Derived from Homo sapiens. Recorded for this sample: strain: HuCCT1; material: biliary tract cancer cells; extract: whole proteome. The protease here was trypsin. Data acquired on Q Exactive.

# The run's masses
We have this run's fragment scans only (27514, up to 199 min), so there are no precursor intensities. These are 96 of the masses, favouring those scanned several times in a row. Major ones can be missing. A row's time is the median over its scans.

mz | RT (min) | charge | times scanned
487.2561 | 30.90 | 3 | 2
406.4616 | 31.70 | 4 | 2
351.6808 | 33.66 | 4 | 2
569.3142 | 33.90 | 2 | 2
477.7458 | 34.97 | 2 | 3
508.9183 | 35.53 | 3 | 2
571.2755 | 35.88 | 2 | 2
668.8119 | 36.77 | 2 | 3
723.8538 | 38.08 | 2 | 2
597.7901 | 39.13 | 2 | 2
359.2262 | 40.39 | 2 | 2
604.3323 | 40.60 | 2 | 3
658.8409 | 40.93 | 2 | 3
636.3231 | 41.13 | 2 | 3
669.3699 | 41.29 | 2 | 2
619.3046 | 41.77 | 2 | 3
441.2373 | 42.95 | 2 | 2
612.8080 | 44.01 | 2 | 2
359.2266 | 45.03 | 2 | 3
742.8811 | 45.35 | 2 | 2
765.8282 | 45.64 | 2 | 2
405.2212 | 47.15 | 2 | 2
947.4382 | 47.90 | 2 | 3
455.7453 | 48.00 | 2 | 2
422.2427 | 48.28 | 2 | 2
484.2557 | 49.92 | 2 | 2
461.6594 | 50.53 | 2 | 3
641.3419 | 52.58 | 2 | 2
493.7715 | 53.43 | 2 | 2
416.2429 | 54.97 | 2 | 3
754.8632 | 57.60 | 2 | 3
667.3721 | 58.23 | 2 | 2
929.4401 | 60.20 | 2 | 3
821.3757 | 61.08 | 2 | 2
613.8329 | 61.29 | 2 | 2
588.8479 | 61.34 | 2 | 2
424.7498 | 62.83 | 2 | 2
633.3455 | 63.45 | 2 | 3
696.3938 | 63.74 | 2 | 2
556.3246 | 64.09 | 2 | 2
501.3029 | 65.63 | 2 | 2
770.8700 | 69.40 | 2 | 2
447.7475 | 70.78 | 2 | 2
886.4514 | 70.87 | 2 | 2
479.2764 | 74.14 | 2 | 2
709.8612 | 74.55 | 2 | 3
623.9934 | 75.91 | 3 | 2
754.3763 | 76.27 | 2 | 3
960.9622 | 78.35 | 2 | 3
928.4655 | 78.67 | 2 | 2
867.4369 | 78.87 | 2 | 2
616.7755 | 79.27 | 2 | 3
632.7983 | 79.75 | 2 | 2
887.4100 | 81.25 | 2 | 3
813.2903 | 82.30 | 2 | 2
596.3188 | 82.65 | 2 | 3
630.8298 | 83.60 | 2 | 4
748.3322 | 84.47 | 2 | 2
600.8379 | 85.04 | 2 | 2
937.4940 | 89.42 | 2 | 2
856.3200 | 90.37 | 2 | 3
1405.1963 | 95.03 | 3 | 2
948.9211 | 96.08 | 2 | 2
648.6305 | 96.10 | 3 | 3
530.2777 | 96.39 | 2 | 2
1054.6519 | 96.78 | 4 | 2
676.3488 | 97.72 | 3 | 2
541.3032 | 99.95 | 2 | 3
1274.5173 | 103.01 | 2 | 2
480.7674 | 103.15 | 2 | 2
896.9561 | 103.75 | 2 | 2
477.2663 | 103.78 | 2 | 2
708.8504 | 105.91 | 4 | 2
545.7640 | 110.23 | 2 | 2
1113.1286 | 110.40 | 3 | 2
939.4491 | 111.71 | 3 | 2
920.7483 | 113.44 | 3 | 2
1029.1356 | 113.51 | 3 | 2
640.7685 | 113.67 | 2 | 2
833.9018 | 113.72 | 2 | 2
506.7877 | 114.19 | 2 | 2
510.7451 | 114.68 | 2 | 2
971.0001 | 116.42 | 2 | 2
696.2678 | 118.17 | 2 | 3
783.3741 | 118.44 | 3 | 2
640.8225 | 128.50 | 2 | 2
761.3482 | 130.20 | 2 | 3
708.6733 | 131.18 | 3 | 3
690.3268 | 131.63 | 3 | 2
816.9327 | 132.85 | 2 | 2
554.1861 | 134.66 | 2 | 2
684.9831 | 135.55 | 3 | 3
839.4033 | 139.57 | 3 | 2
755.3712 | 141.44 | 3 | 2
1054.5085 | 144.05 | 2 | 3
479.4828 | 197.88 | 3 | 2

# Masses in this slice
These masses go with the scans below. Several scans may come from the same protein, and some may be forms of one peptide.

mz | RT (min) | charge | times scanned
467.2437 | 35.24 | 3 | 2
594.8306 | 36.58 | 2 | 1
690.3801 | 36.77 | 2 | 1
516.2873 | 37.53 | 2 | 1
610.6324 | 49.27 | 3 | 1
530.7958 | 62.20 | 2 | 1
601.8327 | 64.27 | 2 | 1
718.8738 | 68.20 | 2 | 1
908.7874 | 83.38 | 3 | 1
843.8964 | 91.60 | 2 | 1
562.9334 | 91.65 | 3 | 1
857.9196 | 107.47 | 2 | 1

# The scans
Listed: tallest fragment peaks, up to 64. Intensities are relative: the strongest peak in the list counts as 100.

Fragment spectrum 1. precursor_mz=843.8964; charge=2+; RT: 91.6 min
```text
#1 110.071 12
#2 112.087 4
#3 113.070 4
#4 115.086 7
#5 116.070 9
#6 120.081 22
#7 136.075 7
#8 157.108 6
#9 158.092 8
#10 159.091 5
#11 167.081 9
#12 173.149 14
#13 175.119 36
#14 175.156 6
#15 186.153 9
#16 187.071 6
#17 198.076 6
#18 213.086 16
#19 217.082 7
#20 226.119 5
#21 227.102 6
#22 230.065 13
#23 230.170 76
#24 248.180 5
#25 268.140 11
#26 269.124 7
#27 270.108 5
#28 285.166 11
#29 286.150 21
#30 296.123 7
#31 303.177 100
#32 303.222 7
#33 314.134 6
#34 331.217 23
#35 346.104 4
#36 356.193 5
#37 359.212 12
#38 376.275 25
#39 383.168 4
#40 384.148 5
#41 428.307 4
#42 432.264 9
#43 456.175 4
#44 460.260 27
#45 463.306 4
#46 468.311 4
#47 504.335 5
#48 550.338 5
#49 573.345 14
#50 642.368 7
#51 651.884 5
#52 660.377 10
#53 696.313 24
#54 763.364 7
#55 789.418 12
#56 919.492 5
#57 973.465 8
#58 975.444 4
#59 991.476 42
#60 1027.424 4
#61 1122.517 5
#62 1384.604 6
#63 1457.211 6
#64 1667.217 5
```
Proposed sequence: [TMT6plex]-TELSQ[Deamidated]SDMFDQR (prob. 99%)
Source protein: Eukaryotic peptide chain release factor subunit 1 (ETF1, P62495)
Assignments:
m/z 175.119: y1
m/z 303.177: y2
m/z 696.313: y5
m/z 331.217: b1
m/z 460.260: b2
m/z 573.345: b3
m/z 660.377: b4
m/z 789.418: b5
m/z 991.476: b7
m/z 1122.517: b8
m/z 1384.604: b10
m/z 157.108: y1-H2O
m/z 158.092: y1-NH3
m/z 285.166: y2-H2O
m/z 286.150: y2-NH3
m/z 642.368: b4-H2O
m/z 973.465: b7-H2O
m/z 303.222: a1
m/z 432.264: a2
m/z 217.082: internal-SQ[Deamidated]
m/z 112.087: immonium R-NH3
m/z 120.081: immonium F
m/z 230.170: cleaved tag

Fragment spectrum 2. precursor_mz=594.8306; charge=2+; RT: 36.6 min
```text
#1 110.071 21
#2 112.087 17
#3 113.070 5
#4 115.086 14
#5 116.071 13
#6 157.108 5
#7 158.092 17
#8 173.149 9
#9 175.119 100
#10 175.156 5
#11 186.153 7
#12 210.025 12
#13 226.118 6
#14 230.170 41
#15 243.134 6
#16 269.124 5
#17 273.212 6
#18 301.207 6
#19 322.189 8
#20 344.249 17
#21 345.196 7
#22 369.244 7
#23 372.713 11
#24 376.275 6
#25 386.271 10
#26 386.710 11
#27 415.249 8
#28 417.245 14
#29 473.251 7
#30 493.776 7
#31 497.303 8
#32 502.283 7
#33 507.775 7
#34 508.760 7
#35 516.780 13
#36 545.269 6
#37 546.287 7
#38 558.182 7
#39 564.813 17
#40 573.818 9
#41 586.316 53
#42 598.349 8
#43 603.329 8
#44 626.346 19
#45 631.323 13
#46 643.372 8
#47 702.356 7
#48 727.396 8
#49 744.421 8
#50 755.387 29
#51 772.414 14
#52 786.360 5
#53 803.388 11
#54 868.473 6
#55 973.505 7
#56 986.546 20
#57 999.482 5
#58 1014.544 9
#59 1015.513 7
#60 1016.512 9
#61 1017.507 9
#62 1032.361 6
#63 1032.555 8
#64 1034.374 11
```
Proposed sequence: [TMT6plex]-RQEEIER (prob. 50%); else [TMT6plex]-RQEELER (prob. 25%); else none of these (prob. 25%)
Source protein: Cell division cycle and apoptosis regulator protein 1 (CCAR1, Q8IX12) (or a close relative), if the peptide is right
Assignments, taking the likeliest candidate:
m/z 175.119: y1
m/z 417.245: y3
m/z 546.287: y4
m/z 803.388: y6
m/z 386.271: b1
m/z 643.372: b3
m/z 772.414: b4
m/z 386.710: b4²⁺
m/z 1014.544: b6
m/z 507.775: b6²⁺
m/z 157.108: y1-H2O
m/z 158.092: y1-NH3
m/z 786.360: y6-NH3
m/z 497.303: b2-NH3
m/z 626.346: b3-NH3
m/z 755.387: b4-NH3
m/z 868.473: b5-NH3
m/z 744.421: a4
m/z 986.546: a6
m/z 586.316: parent-NH3²⁺
m/z 243.134: internal-EI
m/z 112.087: immonium R-NH3
m/z 230.170: cleaved tag

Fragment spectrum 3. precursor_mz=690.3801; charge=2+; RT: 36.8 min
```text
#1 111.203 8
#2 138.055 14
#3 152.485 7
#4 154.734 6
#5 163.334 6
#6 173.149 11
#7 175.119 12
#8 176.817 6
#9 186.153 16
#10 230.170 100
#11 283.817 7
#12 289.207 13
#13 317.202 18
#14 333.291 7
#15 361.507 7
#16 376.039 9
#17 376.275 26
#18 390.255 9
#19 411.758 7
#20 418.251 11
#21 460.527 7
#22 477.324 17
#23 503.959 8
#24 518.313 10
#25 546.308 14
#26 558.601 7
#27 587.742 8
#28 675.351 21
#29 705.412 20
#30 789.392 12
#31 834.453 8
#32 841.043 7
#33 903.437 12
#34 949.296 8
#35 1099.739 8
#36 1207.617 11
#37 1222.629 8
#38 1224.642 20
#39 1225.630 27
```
Proposed sequence: [TMT6plex]-STQENNTK[TMT6plex] (prob. 99%)
Source protein: Isoform 2 of Nucleolysin TIAR (TIAL1, Q01085-2) (or a close relative)
Assignments:
m/z 376.275: y1
m/z 477.324: y2
m/z 705.412: y4
m/z 834.453: y5
m/z 317.202: b1
m/z 418.251: b2
m/z 546.308: b3
m/z 675.351: b4
m/z 789.392: b5
m/z 903.437: b6
m/z 289.207: a1
m/z 390.255: a2
m/z 518.313: a3
m/z 230.170: cleaved tag

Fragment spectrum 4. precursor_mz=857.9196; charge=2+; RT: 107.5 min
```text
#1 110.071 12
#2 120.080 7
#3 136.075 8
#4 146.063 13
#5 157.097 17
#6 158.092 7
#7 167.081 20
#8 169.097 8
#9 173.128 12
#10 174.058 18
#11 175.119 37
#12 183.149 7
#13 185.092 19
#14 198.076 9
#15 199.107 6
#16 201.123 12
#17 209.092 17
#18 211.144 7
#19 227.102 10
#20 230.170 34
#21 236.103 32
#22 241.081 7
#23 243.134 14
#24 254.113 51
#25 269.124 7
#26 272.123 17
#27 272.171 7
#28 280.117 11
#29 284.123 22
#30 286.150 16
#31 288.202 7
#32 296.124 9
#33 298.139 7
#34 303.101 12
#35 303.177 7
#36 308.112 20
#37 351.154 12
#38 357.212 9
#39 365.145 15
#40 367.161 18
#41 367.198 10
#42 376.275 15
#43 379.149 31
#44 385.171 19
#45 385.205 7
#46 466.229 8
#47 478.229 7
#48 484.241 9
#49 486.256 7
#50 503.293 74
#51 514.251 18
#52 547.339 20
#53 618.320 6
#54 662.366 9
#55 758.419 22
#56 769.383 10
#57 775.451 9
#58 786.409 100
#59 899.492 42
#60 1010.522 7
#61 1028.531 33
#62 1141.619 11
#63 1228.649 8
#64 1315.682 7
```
Proposed sequence: [Acetyl]-MEPSSLELPADTVQR (prob. 99%)
Source protein: Kynureninase (KYNU, Q16719)
Assignments:
m/z 175.119: y1
m/z 303.177: y2
m/z 503.293: y4
m/z 618.320: y5
m/z 786.409: y7
m/z 899.492: y8
m/z 1028.531: y9
m/z 1141.619: y10
m/z 1228.649: y11
m/z 1315.682: y12
m/z 174.058: b1
m/z 303.101: b2
m/z 158.092: y1-NH3
m/z 286.150: y2-NH3
m/z 769.383: y7-NH3
m/z 1010.522: y9-H2O
m/z 146.063: a1
m/z 254.113: internal-PSS-H2O
m/z 272.123: internal-PSS
m/z 284.123: internal-PAD
m/z 385.171: internal-PADT
m/z 385.205: internal-PSSL
m/z 484.241: internal-PADTV
m/z 514.251: internal-PSSLE

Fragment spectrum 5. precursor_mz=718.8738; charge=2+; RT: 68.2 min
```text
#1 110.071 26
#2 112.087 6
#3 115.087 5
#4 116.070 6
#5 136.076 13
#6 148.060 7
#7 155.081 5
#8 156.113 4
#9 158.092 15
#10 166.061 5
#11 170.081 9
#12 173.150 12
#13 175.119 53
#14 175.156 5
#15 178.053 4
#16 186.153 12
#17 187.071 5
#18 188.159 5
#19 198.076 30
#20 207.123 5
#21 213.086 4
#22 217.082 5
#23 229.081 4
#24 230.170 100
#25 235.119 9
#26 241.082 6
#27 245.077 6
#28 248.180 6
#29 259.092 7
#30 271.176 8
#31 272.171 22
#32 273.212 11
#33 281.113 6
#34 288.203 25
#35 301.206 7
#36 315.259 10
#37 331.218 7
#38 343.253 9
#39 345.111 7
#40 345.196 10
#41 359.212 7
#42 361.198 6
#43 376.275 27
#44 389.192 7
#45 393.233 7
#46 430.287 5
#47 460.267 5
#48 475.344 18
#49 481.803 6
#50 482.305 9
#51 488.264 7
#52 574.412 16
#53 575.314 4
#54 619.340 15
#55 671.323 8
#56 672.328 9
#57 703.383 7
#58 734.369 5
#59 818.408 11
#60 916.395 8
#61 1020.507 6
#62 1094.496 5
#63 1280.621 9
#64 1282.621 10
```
Proposed sequence: [TMT6plex]-LSSGEDTTELR (prob. 99%)
Source protein: RNA-binding protein 27 (RBM27, Q9P2N5)
Assignments:
m/z 175.119: y1
m/z 288.203: y2
m/z 619.340: y5
m/z 734.369: y6
m/z 1094.496: y10
m/z 343.253: b1
m/z 430.287: b2
m/z 703.383: b5
m/z 818.408: b6
m/z 1020.507: b8
m/z 158.092: y1-NH3
m/z 271.176: y2-NH3
m/z 315.259: a1
m/z 112.087: immonium R-NH3
m/z 230.170: cleaved tag

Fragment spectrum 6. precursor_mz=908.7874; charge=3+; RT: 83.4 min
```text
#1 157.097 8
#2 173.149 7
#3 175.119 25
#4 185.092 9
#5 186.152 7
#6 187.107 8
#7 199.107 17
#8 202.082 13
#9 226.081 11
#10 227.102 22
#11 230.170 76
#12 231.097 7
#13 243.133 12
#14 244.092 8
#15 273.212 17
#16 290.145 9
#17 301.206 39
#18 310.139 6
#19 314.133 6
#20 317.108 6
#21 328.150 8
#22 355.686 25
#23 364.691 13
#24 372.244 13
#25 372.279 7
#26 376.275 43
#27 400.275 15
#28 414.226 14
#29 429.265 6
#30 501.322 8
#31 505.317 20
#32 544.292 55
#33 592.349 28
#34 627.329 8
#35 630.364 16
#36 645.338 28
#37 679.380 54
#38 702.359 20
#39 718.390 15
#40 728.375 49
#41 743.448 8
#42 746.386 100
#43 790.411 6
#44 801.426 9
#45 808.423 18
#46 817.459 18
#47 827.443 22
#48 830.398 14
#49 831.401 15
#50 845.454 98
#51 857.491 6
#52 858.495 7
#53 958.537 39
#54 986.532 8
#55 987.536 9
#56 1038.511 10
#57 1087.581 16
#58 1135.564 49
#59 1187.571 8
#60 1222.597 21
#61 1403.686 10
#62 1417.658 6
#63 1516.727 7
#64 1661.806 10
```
Proposed sequence: [TMT6plex]-AAGDTTVIENSDVSPETESSEK[TMT6plex] (prob. 99%)
Source protein: Kinectin (KTN1, Q86UP2)
Assignments:
m/z 376.275: y1
m/z 505.317: y2
m/z 592.349: y3
m/z 679.380: y4
m/z 808.423: y5
m/z 1038.511: y7
m/z 1135.564: y8
m/z 1222.597: y9
m/z 301.206: b1
m/z 372.244: b2
m/z 429.265: b3
m/z 544.292: b4
m/z 645.338: b5
m/z 746.386: b6
m/z 845.454: b7
m/z 958.537: b8
m/z 1087.581: b9
m/z 1403.686: b12
m/z 790.411: y5-H2O
m/z 627.329: b5-H2O
m/z 728.375: b6-H2O
m/z 827.443: b7-H2O
m/z 273.212: a1
m/z 718.390: a6
m/z 817.459: a7
m/z 157.097: internal-SP-CO
m/z 185.092: internal-SP
m/z 187.107: internal-VS
m/z 199.107: internal-PE-CO
m/z 202.082: internal-NS
m/z 226.081: internal-EN-H2O
m/z 227.102: internal-PE
m/z 231.097: internal-ET
m/z 243.133: internal-IE
m/z 244.092: internal-EN
m/z 310.139: internal-PET-H2O
m/z 314.133: internal-SPE
m/z 317.108: internal-NSD
m/z 328.150: internal-PET
m/z 230.170: cleaved tag
Looks chimeric with: [TMT6plex]-AVTELNEPLSNEDR [z=2] - y1 175.119, y2 290.145, b2 400.275, b3 501.322, b4 630.364, b5 743.448, y7 830.398, b6 857.491, b7 986.532

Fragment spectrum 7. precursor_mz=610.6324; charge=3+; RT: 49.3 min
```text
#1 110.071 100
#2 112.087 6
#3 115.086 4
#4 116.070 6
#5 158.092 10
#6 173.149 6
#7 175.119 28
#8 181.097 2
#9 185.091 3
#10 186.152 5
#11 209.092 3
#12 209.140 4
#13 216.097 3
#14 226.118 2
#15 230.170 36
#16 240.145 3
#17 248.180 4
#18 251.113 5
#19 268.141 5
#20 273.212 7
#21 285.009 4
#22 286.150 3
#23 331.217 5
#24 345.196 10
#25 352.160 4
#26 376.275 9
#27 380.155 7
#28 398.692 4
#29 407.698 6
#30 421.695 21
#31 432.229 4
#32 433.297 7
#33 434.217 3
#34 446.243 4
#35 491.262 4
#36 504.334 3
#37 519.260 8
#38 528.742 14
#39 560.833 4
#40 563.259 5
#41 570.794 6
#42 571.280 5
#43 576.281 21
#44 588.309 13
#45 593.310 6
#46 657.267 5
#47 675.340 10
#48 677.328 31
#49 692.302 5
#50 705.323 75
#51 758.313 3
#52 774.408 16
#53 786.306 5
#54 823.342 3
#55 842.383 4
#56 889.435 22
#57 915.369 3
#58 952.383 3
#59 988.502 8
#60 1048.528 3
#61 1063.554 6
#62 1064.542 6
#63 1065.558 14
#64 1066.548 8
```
Proposed sequence: [TMT6plex]-DSSGQ[Deamidated]HVDVSPTSQR (prob. 99%)
Source protein: Aconitate hydratase, mitochondrial (ACO2, Q99798)
Assignments:
m/z 175.119: y1
m/z 588.309: y5
m/z 675.340: y6
m/z 774.408: y7
m/z 889.435: y8
m/z 988.502: y9
m/z 345.196: b1
m/z 432.229: b2
m/z 519.260: b3
m/z 576.281: b4
m/z 705.323: b5
m/z 842.383: b6
m/z 421.695: b6²⁺
m/z 528.742: b8²⁺
m/z 158.092: y1-NH3
m/z 286.150: y2-NH3
m/z 571.280: y5-NH3
m/z 677.328: a5
m/z 185.091: internal-SP
m/z 216.097: internal-SQ
m/z 352.160: internal-HVD
m/z 110.071: immonium H
m/z 112.087: immonium R-NH3
m/z 230.170: cleaved tag

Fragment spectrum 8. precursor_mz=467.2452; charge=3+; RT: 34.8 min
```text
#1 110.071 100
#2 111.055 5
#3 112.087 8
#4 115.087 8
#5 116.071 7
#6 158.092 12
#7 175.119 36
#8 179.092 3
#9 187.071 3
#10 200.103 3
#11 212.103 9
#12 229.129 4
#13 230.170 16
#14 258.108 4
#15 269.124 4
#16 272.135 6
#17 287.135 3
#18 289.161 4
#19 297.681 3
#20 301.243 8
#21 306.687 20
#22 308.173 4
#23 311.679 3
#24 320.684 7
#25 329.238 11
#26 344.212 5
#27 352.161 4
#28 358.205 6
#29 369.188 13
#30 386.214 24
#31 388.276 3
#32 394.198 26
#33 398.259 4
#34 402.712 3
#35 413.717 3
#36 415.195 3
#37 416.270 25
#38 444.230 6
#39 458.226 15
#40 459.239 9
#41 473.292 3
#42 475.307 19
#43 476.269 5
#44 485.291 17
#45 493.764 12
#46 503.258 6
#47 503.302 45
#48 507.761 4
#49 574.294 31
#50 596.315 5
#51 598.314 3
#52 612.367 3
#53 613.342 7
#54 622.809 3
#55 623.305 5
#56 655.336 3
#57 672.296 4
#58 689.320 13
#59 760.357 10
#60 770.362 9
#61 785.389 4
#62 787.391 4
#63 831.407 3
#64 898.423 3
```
Proposed sequence: [TMT6plex]-NDRGDQVPNR (prob. 99%)
Source protein: Cell division cycle and apoptosis regulator protein 1 (CCAR1, Q8IX12)
Assignments:
m/z 175.119: y1
m/z 289.161: y2
m/z 386.214: y3
m/z 613.342: y5
m/z 785.389: y7
m/z 344.212: b1
m/z 459.239: b2
m/z 308.173: b3²⁺
m/z 787.391: b5
m/z 394.198: b5²⁺
m/z 458.226: b6²⁺
m/z 507.761: b7²⁺
m/z 158.092: y1-NH3
m/z 272.135: y2-NH3
m/z 369.188: y3-NH3
m/z 596.315: y5-NH3
m/z 598.314: b3-NH3
m/z 655.336: b4-NH3
m/z 770.362: b5-NH3
m/z 898.423: b6-NH3
m/z 112.087: immonium R-NH3
m/z 230.170: cleaved tag

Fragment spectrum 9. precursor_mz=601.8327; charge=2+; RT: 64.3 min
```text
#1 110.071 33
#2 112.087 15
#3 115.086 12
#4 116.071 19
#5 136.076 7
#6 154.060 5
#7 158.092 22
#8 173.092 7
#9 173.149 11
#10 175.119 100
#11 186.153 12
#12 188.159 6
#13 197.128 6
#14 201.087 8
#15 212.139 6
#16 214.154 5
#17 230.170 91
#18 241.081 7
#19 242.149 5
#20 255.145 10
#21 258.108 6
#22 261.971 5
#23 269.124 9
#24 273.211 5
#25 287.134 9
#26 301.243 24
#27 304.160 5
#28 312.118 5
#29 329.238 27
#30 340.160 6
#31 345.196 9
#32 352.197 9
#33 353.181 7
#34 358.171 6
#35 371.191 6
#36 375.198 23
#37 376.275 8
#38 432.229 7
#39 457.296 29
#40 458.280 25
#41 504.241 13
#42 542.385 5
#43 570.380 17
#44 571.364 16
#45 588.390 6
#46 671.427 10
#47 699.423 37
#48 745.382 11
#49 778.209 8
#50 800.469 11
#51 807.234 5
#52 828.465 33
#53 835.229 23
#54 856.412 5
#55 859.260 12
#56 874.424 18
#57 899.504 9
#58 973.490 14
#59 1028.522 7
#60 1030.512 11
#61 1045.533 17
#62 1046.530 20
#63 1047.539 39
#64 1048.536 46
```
Proposed sequence: [TMT6plex]-VQ[Deamidated]LQEAER (prob. 90%); else [TMT6plex]-VQLQ[Deamidated]EAER (prob. 10%)
Source protein: Kinectin (KTN1, Q86UP2)
Assignments, taking the likeliest candidate:
m/z 175.119: y1
m/z 304.160: y2
m/z 375.198: y3
m/z 504.241: y4
m/z 745.382: y6
m/z 874.424: y7
m/z 329.238: b1
m/z 458.280: b2
m/z 571.364: b3
m/z 699.423: b4
m/z 828.465: b5
m/z 899.504: b6
m/z 158.092: y1-NH3
m/z 287.134: y2-NH3
m/z 358.171: y3-NH3
m/z 856.412: y7-H2O
m/z 301.243: a1
m/z 671.427: a4
m/z 800.469: a5
m/z 371.191: internal-Q[Deamidated]LQ
m/z 112.087: immonium R-NH3
m/z 230.170: cleaved tag

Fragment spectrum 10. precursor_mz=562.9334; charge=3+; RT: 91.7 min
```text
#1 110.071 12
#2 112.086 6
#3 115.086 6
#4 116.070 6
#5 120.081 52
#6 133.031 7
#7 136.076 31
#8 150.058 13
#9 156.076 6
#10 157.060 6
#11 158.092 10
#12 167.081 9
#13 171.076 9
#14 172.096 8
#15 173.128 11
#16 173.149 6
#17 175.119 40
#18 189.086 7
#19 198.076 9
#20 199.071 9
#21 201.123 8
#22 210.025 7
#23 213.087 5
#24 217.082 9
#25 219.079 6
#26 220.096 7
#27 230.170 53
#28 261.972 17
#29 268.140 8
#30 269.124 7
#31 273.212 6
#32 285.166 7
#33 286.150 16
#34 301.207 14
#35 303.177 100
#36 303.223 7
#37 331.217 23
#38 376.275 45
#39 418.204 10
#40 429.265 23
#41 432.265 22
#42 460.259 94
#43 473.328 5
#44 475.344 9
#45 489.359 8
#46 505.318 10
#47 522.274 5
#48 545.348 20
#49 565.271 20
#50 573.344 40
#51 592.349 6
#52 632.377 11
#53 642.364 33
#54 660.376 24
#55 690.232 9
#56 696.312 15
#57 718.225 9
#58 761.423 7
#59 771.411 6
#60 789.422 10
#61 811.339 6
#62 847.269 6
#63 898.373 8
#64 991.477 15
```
The same neutral mass as scan 1, at another charge and at about the same time. Recurring here: that scan's b2, b3, b4, b5, b7, y1, y2 and y5.
Proposed sequence: [TMT6plex]-TELSQ[Deamidated]SDMFDQR (prob. 99%)
Source protein: Eukaryotic peptide chain release factor subunit 1 (ETF1, P62495)
Assignments:
m/z 175.119: y1
m/z 303.177: y2
m/z 418.204: y3
m/z 565.271: y4
m/z 696.312: y5
m/z 811.339: y6
m/z 898.373: y7
m/z 331.217: b1
m/z 460.259: b2
m/z 573.344: b3
m/z 660.376: b4
m/z 789.422: b5
m/z 991.477: b7
m/z 158.092: y1-NH3
m/z 285.166: y2-H2O
m/z 286.150: y2-NH3
m/z 642.364: b4-H2O
m/z 771.411: b5-H2O
m/z 303.223: a1
m/z 432.265: a2
m/z 545.348: a3
m/z 632.377: a4
m/z 761.423: a5
m/z 173.128: internal-LS-CO
m/z 189.086: internal-SQ[Deamidated]-CO
m/z 199.071: internal-SQ[Deamidated]-H2O
m/z 201.123: internal-LS
m/z 217.082: internal-SQ[Deamidated]
m/z 112.086: immonium R-NH3
m/z 120.081: immonium F
m/z 230.170: cleaved tag

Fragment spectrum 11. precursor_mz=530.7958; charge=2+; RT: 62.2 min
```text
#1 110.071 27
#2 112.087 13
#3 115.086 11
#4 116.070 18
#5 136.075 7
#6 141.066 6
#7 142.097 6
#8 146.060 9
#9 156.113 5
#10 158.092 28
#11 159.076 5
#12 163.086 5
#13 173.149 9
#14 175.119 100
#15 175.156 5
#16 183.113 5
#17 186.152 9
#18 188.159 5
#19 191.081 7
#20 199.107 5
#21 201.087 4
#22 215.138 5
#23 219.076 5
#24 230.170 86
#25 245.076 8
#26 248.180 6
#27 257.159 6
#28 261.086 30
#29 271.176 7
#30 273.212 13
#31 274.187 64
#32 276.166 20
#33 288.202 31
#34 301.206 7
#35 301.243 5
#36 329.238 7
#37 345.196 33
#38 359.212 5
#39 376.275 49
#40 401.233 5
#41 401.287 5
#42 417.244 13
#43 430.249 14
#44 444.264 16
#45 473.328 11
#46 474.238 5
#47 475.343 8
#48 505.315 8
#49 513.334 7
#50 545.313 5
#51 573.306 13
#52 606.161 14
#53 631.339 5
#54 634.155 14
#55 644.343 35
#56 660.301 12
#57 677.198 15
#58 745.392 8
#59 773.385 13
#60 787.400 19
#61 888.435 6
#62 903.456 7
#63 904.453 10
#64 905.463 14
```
Proposed sequence: [TMT6plex]-AEVDELR (prob. 55%); else none of these (prob. 45%)
Source protein: E3 ubiquitin-protein ligase BRE1B (RNF40, O75150), if the peptide is right
Assignments:
m/z 175.119: y1
m/z 288.202: y2
m/z 417.244: y3
m/z 631.339: y5
m/z 301.206: b1
m/z 430.249: b2
m/z 644.343: b4
m/z 773.385: b5
m/z 158.092: y1-NH3
m/z 271.176: y2-NH3
m/z 273.212: a1
m/z 745.392: a5
m/z 112.087: immonium R-NH3
m/z 230.170: cleaved tag

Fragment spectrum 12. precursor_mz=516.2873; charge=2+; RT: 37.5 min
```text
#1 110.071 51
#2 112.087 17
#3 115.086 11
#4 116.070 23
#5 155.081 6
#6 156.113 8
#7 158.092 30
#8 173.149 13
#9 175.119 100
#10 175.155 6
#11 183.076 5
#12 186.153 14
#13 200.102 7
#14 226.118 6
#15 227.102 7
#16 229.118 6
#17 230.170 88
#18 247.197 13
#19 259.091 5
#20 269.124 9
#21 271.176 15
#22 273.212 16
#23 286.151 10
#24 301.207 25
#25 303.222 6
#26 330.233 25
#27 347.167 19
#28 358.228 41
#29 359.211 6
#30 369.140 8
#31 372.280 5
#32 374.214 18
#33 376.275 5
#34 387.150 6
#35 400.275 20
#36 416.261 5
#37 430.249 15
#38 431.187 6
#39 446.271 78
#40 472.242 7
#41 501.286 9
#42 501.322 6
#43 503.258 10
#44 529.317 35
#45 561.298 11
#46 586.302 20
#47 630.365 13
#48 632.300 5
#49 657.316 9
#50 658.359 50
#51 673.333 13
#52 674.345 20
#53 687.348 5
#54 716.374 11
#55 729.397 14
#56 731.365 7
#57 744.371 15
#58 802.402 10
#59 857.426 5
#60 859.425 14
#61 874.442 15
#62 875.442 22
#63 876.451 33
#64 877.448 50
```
Proposed sequence: [TMT6plex]-AVQ[Deamidated]EAQR (prob. 80%); else [TMT6plex]-ADLEAQR (prob. 20%)
Source protein: Collagen alpha-1(VI) chain (COL6A1, P12109), if the peptide is right
Assignments, taking the likeliest candidate:
m/z 175.119: y1
m/z 374.214: y3
m/z 503.258: y4
m/z 632.300: y5
m/z 731.365: y6
m/z 301.207: b1
m/z 400.275: b2
m/z 529.317: b3
m/z 658.359: b4
m/z 729.397: b5
m/z 158.092: y1-NH3
m/z 286.151: y2-NH3
m/z 273.212: a1
m/z 372.280: a2
m/z 501.322: a3
m/z 630.365: a4
m/z 112.087: immonium R-NH3
m/z 230.170: cleaved tag

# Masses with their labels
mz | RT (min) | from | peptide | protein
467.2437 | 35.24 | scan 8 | [TMT6plex]-NDRGDQVPNR | CCAR1
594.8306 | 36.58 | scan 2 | [TMT6plex]-RQEEIER (uncertain) | CCAR1 (or a close relative), if the peptide is right
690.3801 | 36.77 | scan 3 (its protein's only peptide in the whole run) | [TMT6plex]-STQENNTK[TMT6plex] | TIAL1 (or a close relative) (rests on one peptide)
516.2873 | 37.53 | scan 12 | [TMT6plex]-AVQ[Deamidated]EAQR (uncertain) | COL6A1, if the peptide is right
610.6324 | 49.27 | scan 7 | [TMT6plex]-DSSGQ[Deamidated]HVDVSPTSQR | ACO2
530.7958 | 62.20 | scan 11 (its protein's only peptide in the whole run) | [TMT6plex]-AEVDELR (uncertain) | RNF40, if the peptide is right (rests on one peptide)
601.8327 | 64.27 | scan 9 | [TMT6plex]-VQ[Deamidated]LQEAER (site uncertain) | KTN1
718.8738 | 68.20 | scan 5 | [TMT6plex]-LSSGEDTTELR | RBM27
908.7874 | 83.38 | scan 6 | [TMT6plex]-AAGDTTVIENSDVSPETESSEK[TMT6plex] | KTN1
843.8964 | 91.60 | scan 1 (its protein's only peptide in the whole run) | [TMT6plex]-TELSQ[Deamidated]SDMFDQR | ETF1 (rests on one peptide)
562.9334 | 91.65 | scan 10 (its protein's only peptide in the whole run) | [TMT6plex]-TELSQ[Deamidated]SDMFDQR | ETF1 (rests on one peptide)
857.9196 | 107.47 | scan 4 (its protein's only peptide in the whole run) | [Acetyl]-MEPSSLELPADTVQR | KYNU (rests on one peptide)

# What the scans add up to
- Scans 6 and 9: 2 peptides of Kinectin (KTN1, Q86UP2). These scans cover residues 488-495 and 1300-1321 of its 1357 residues.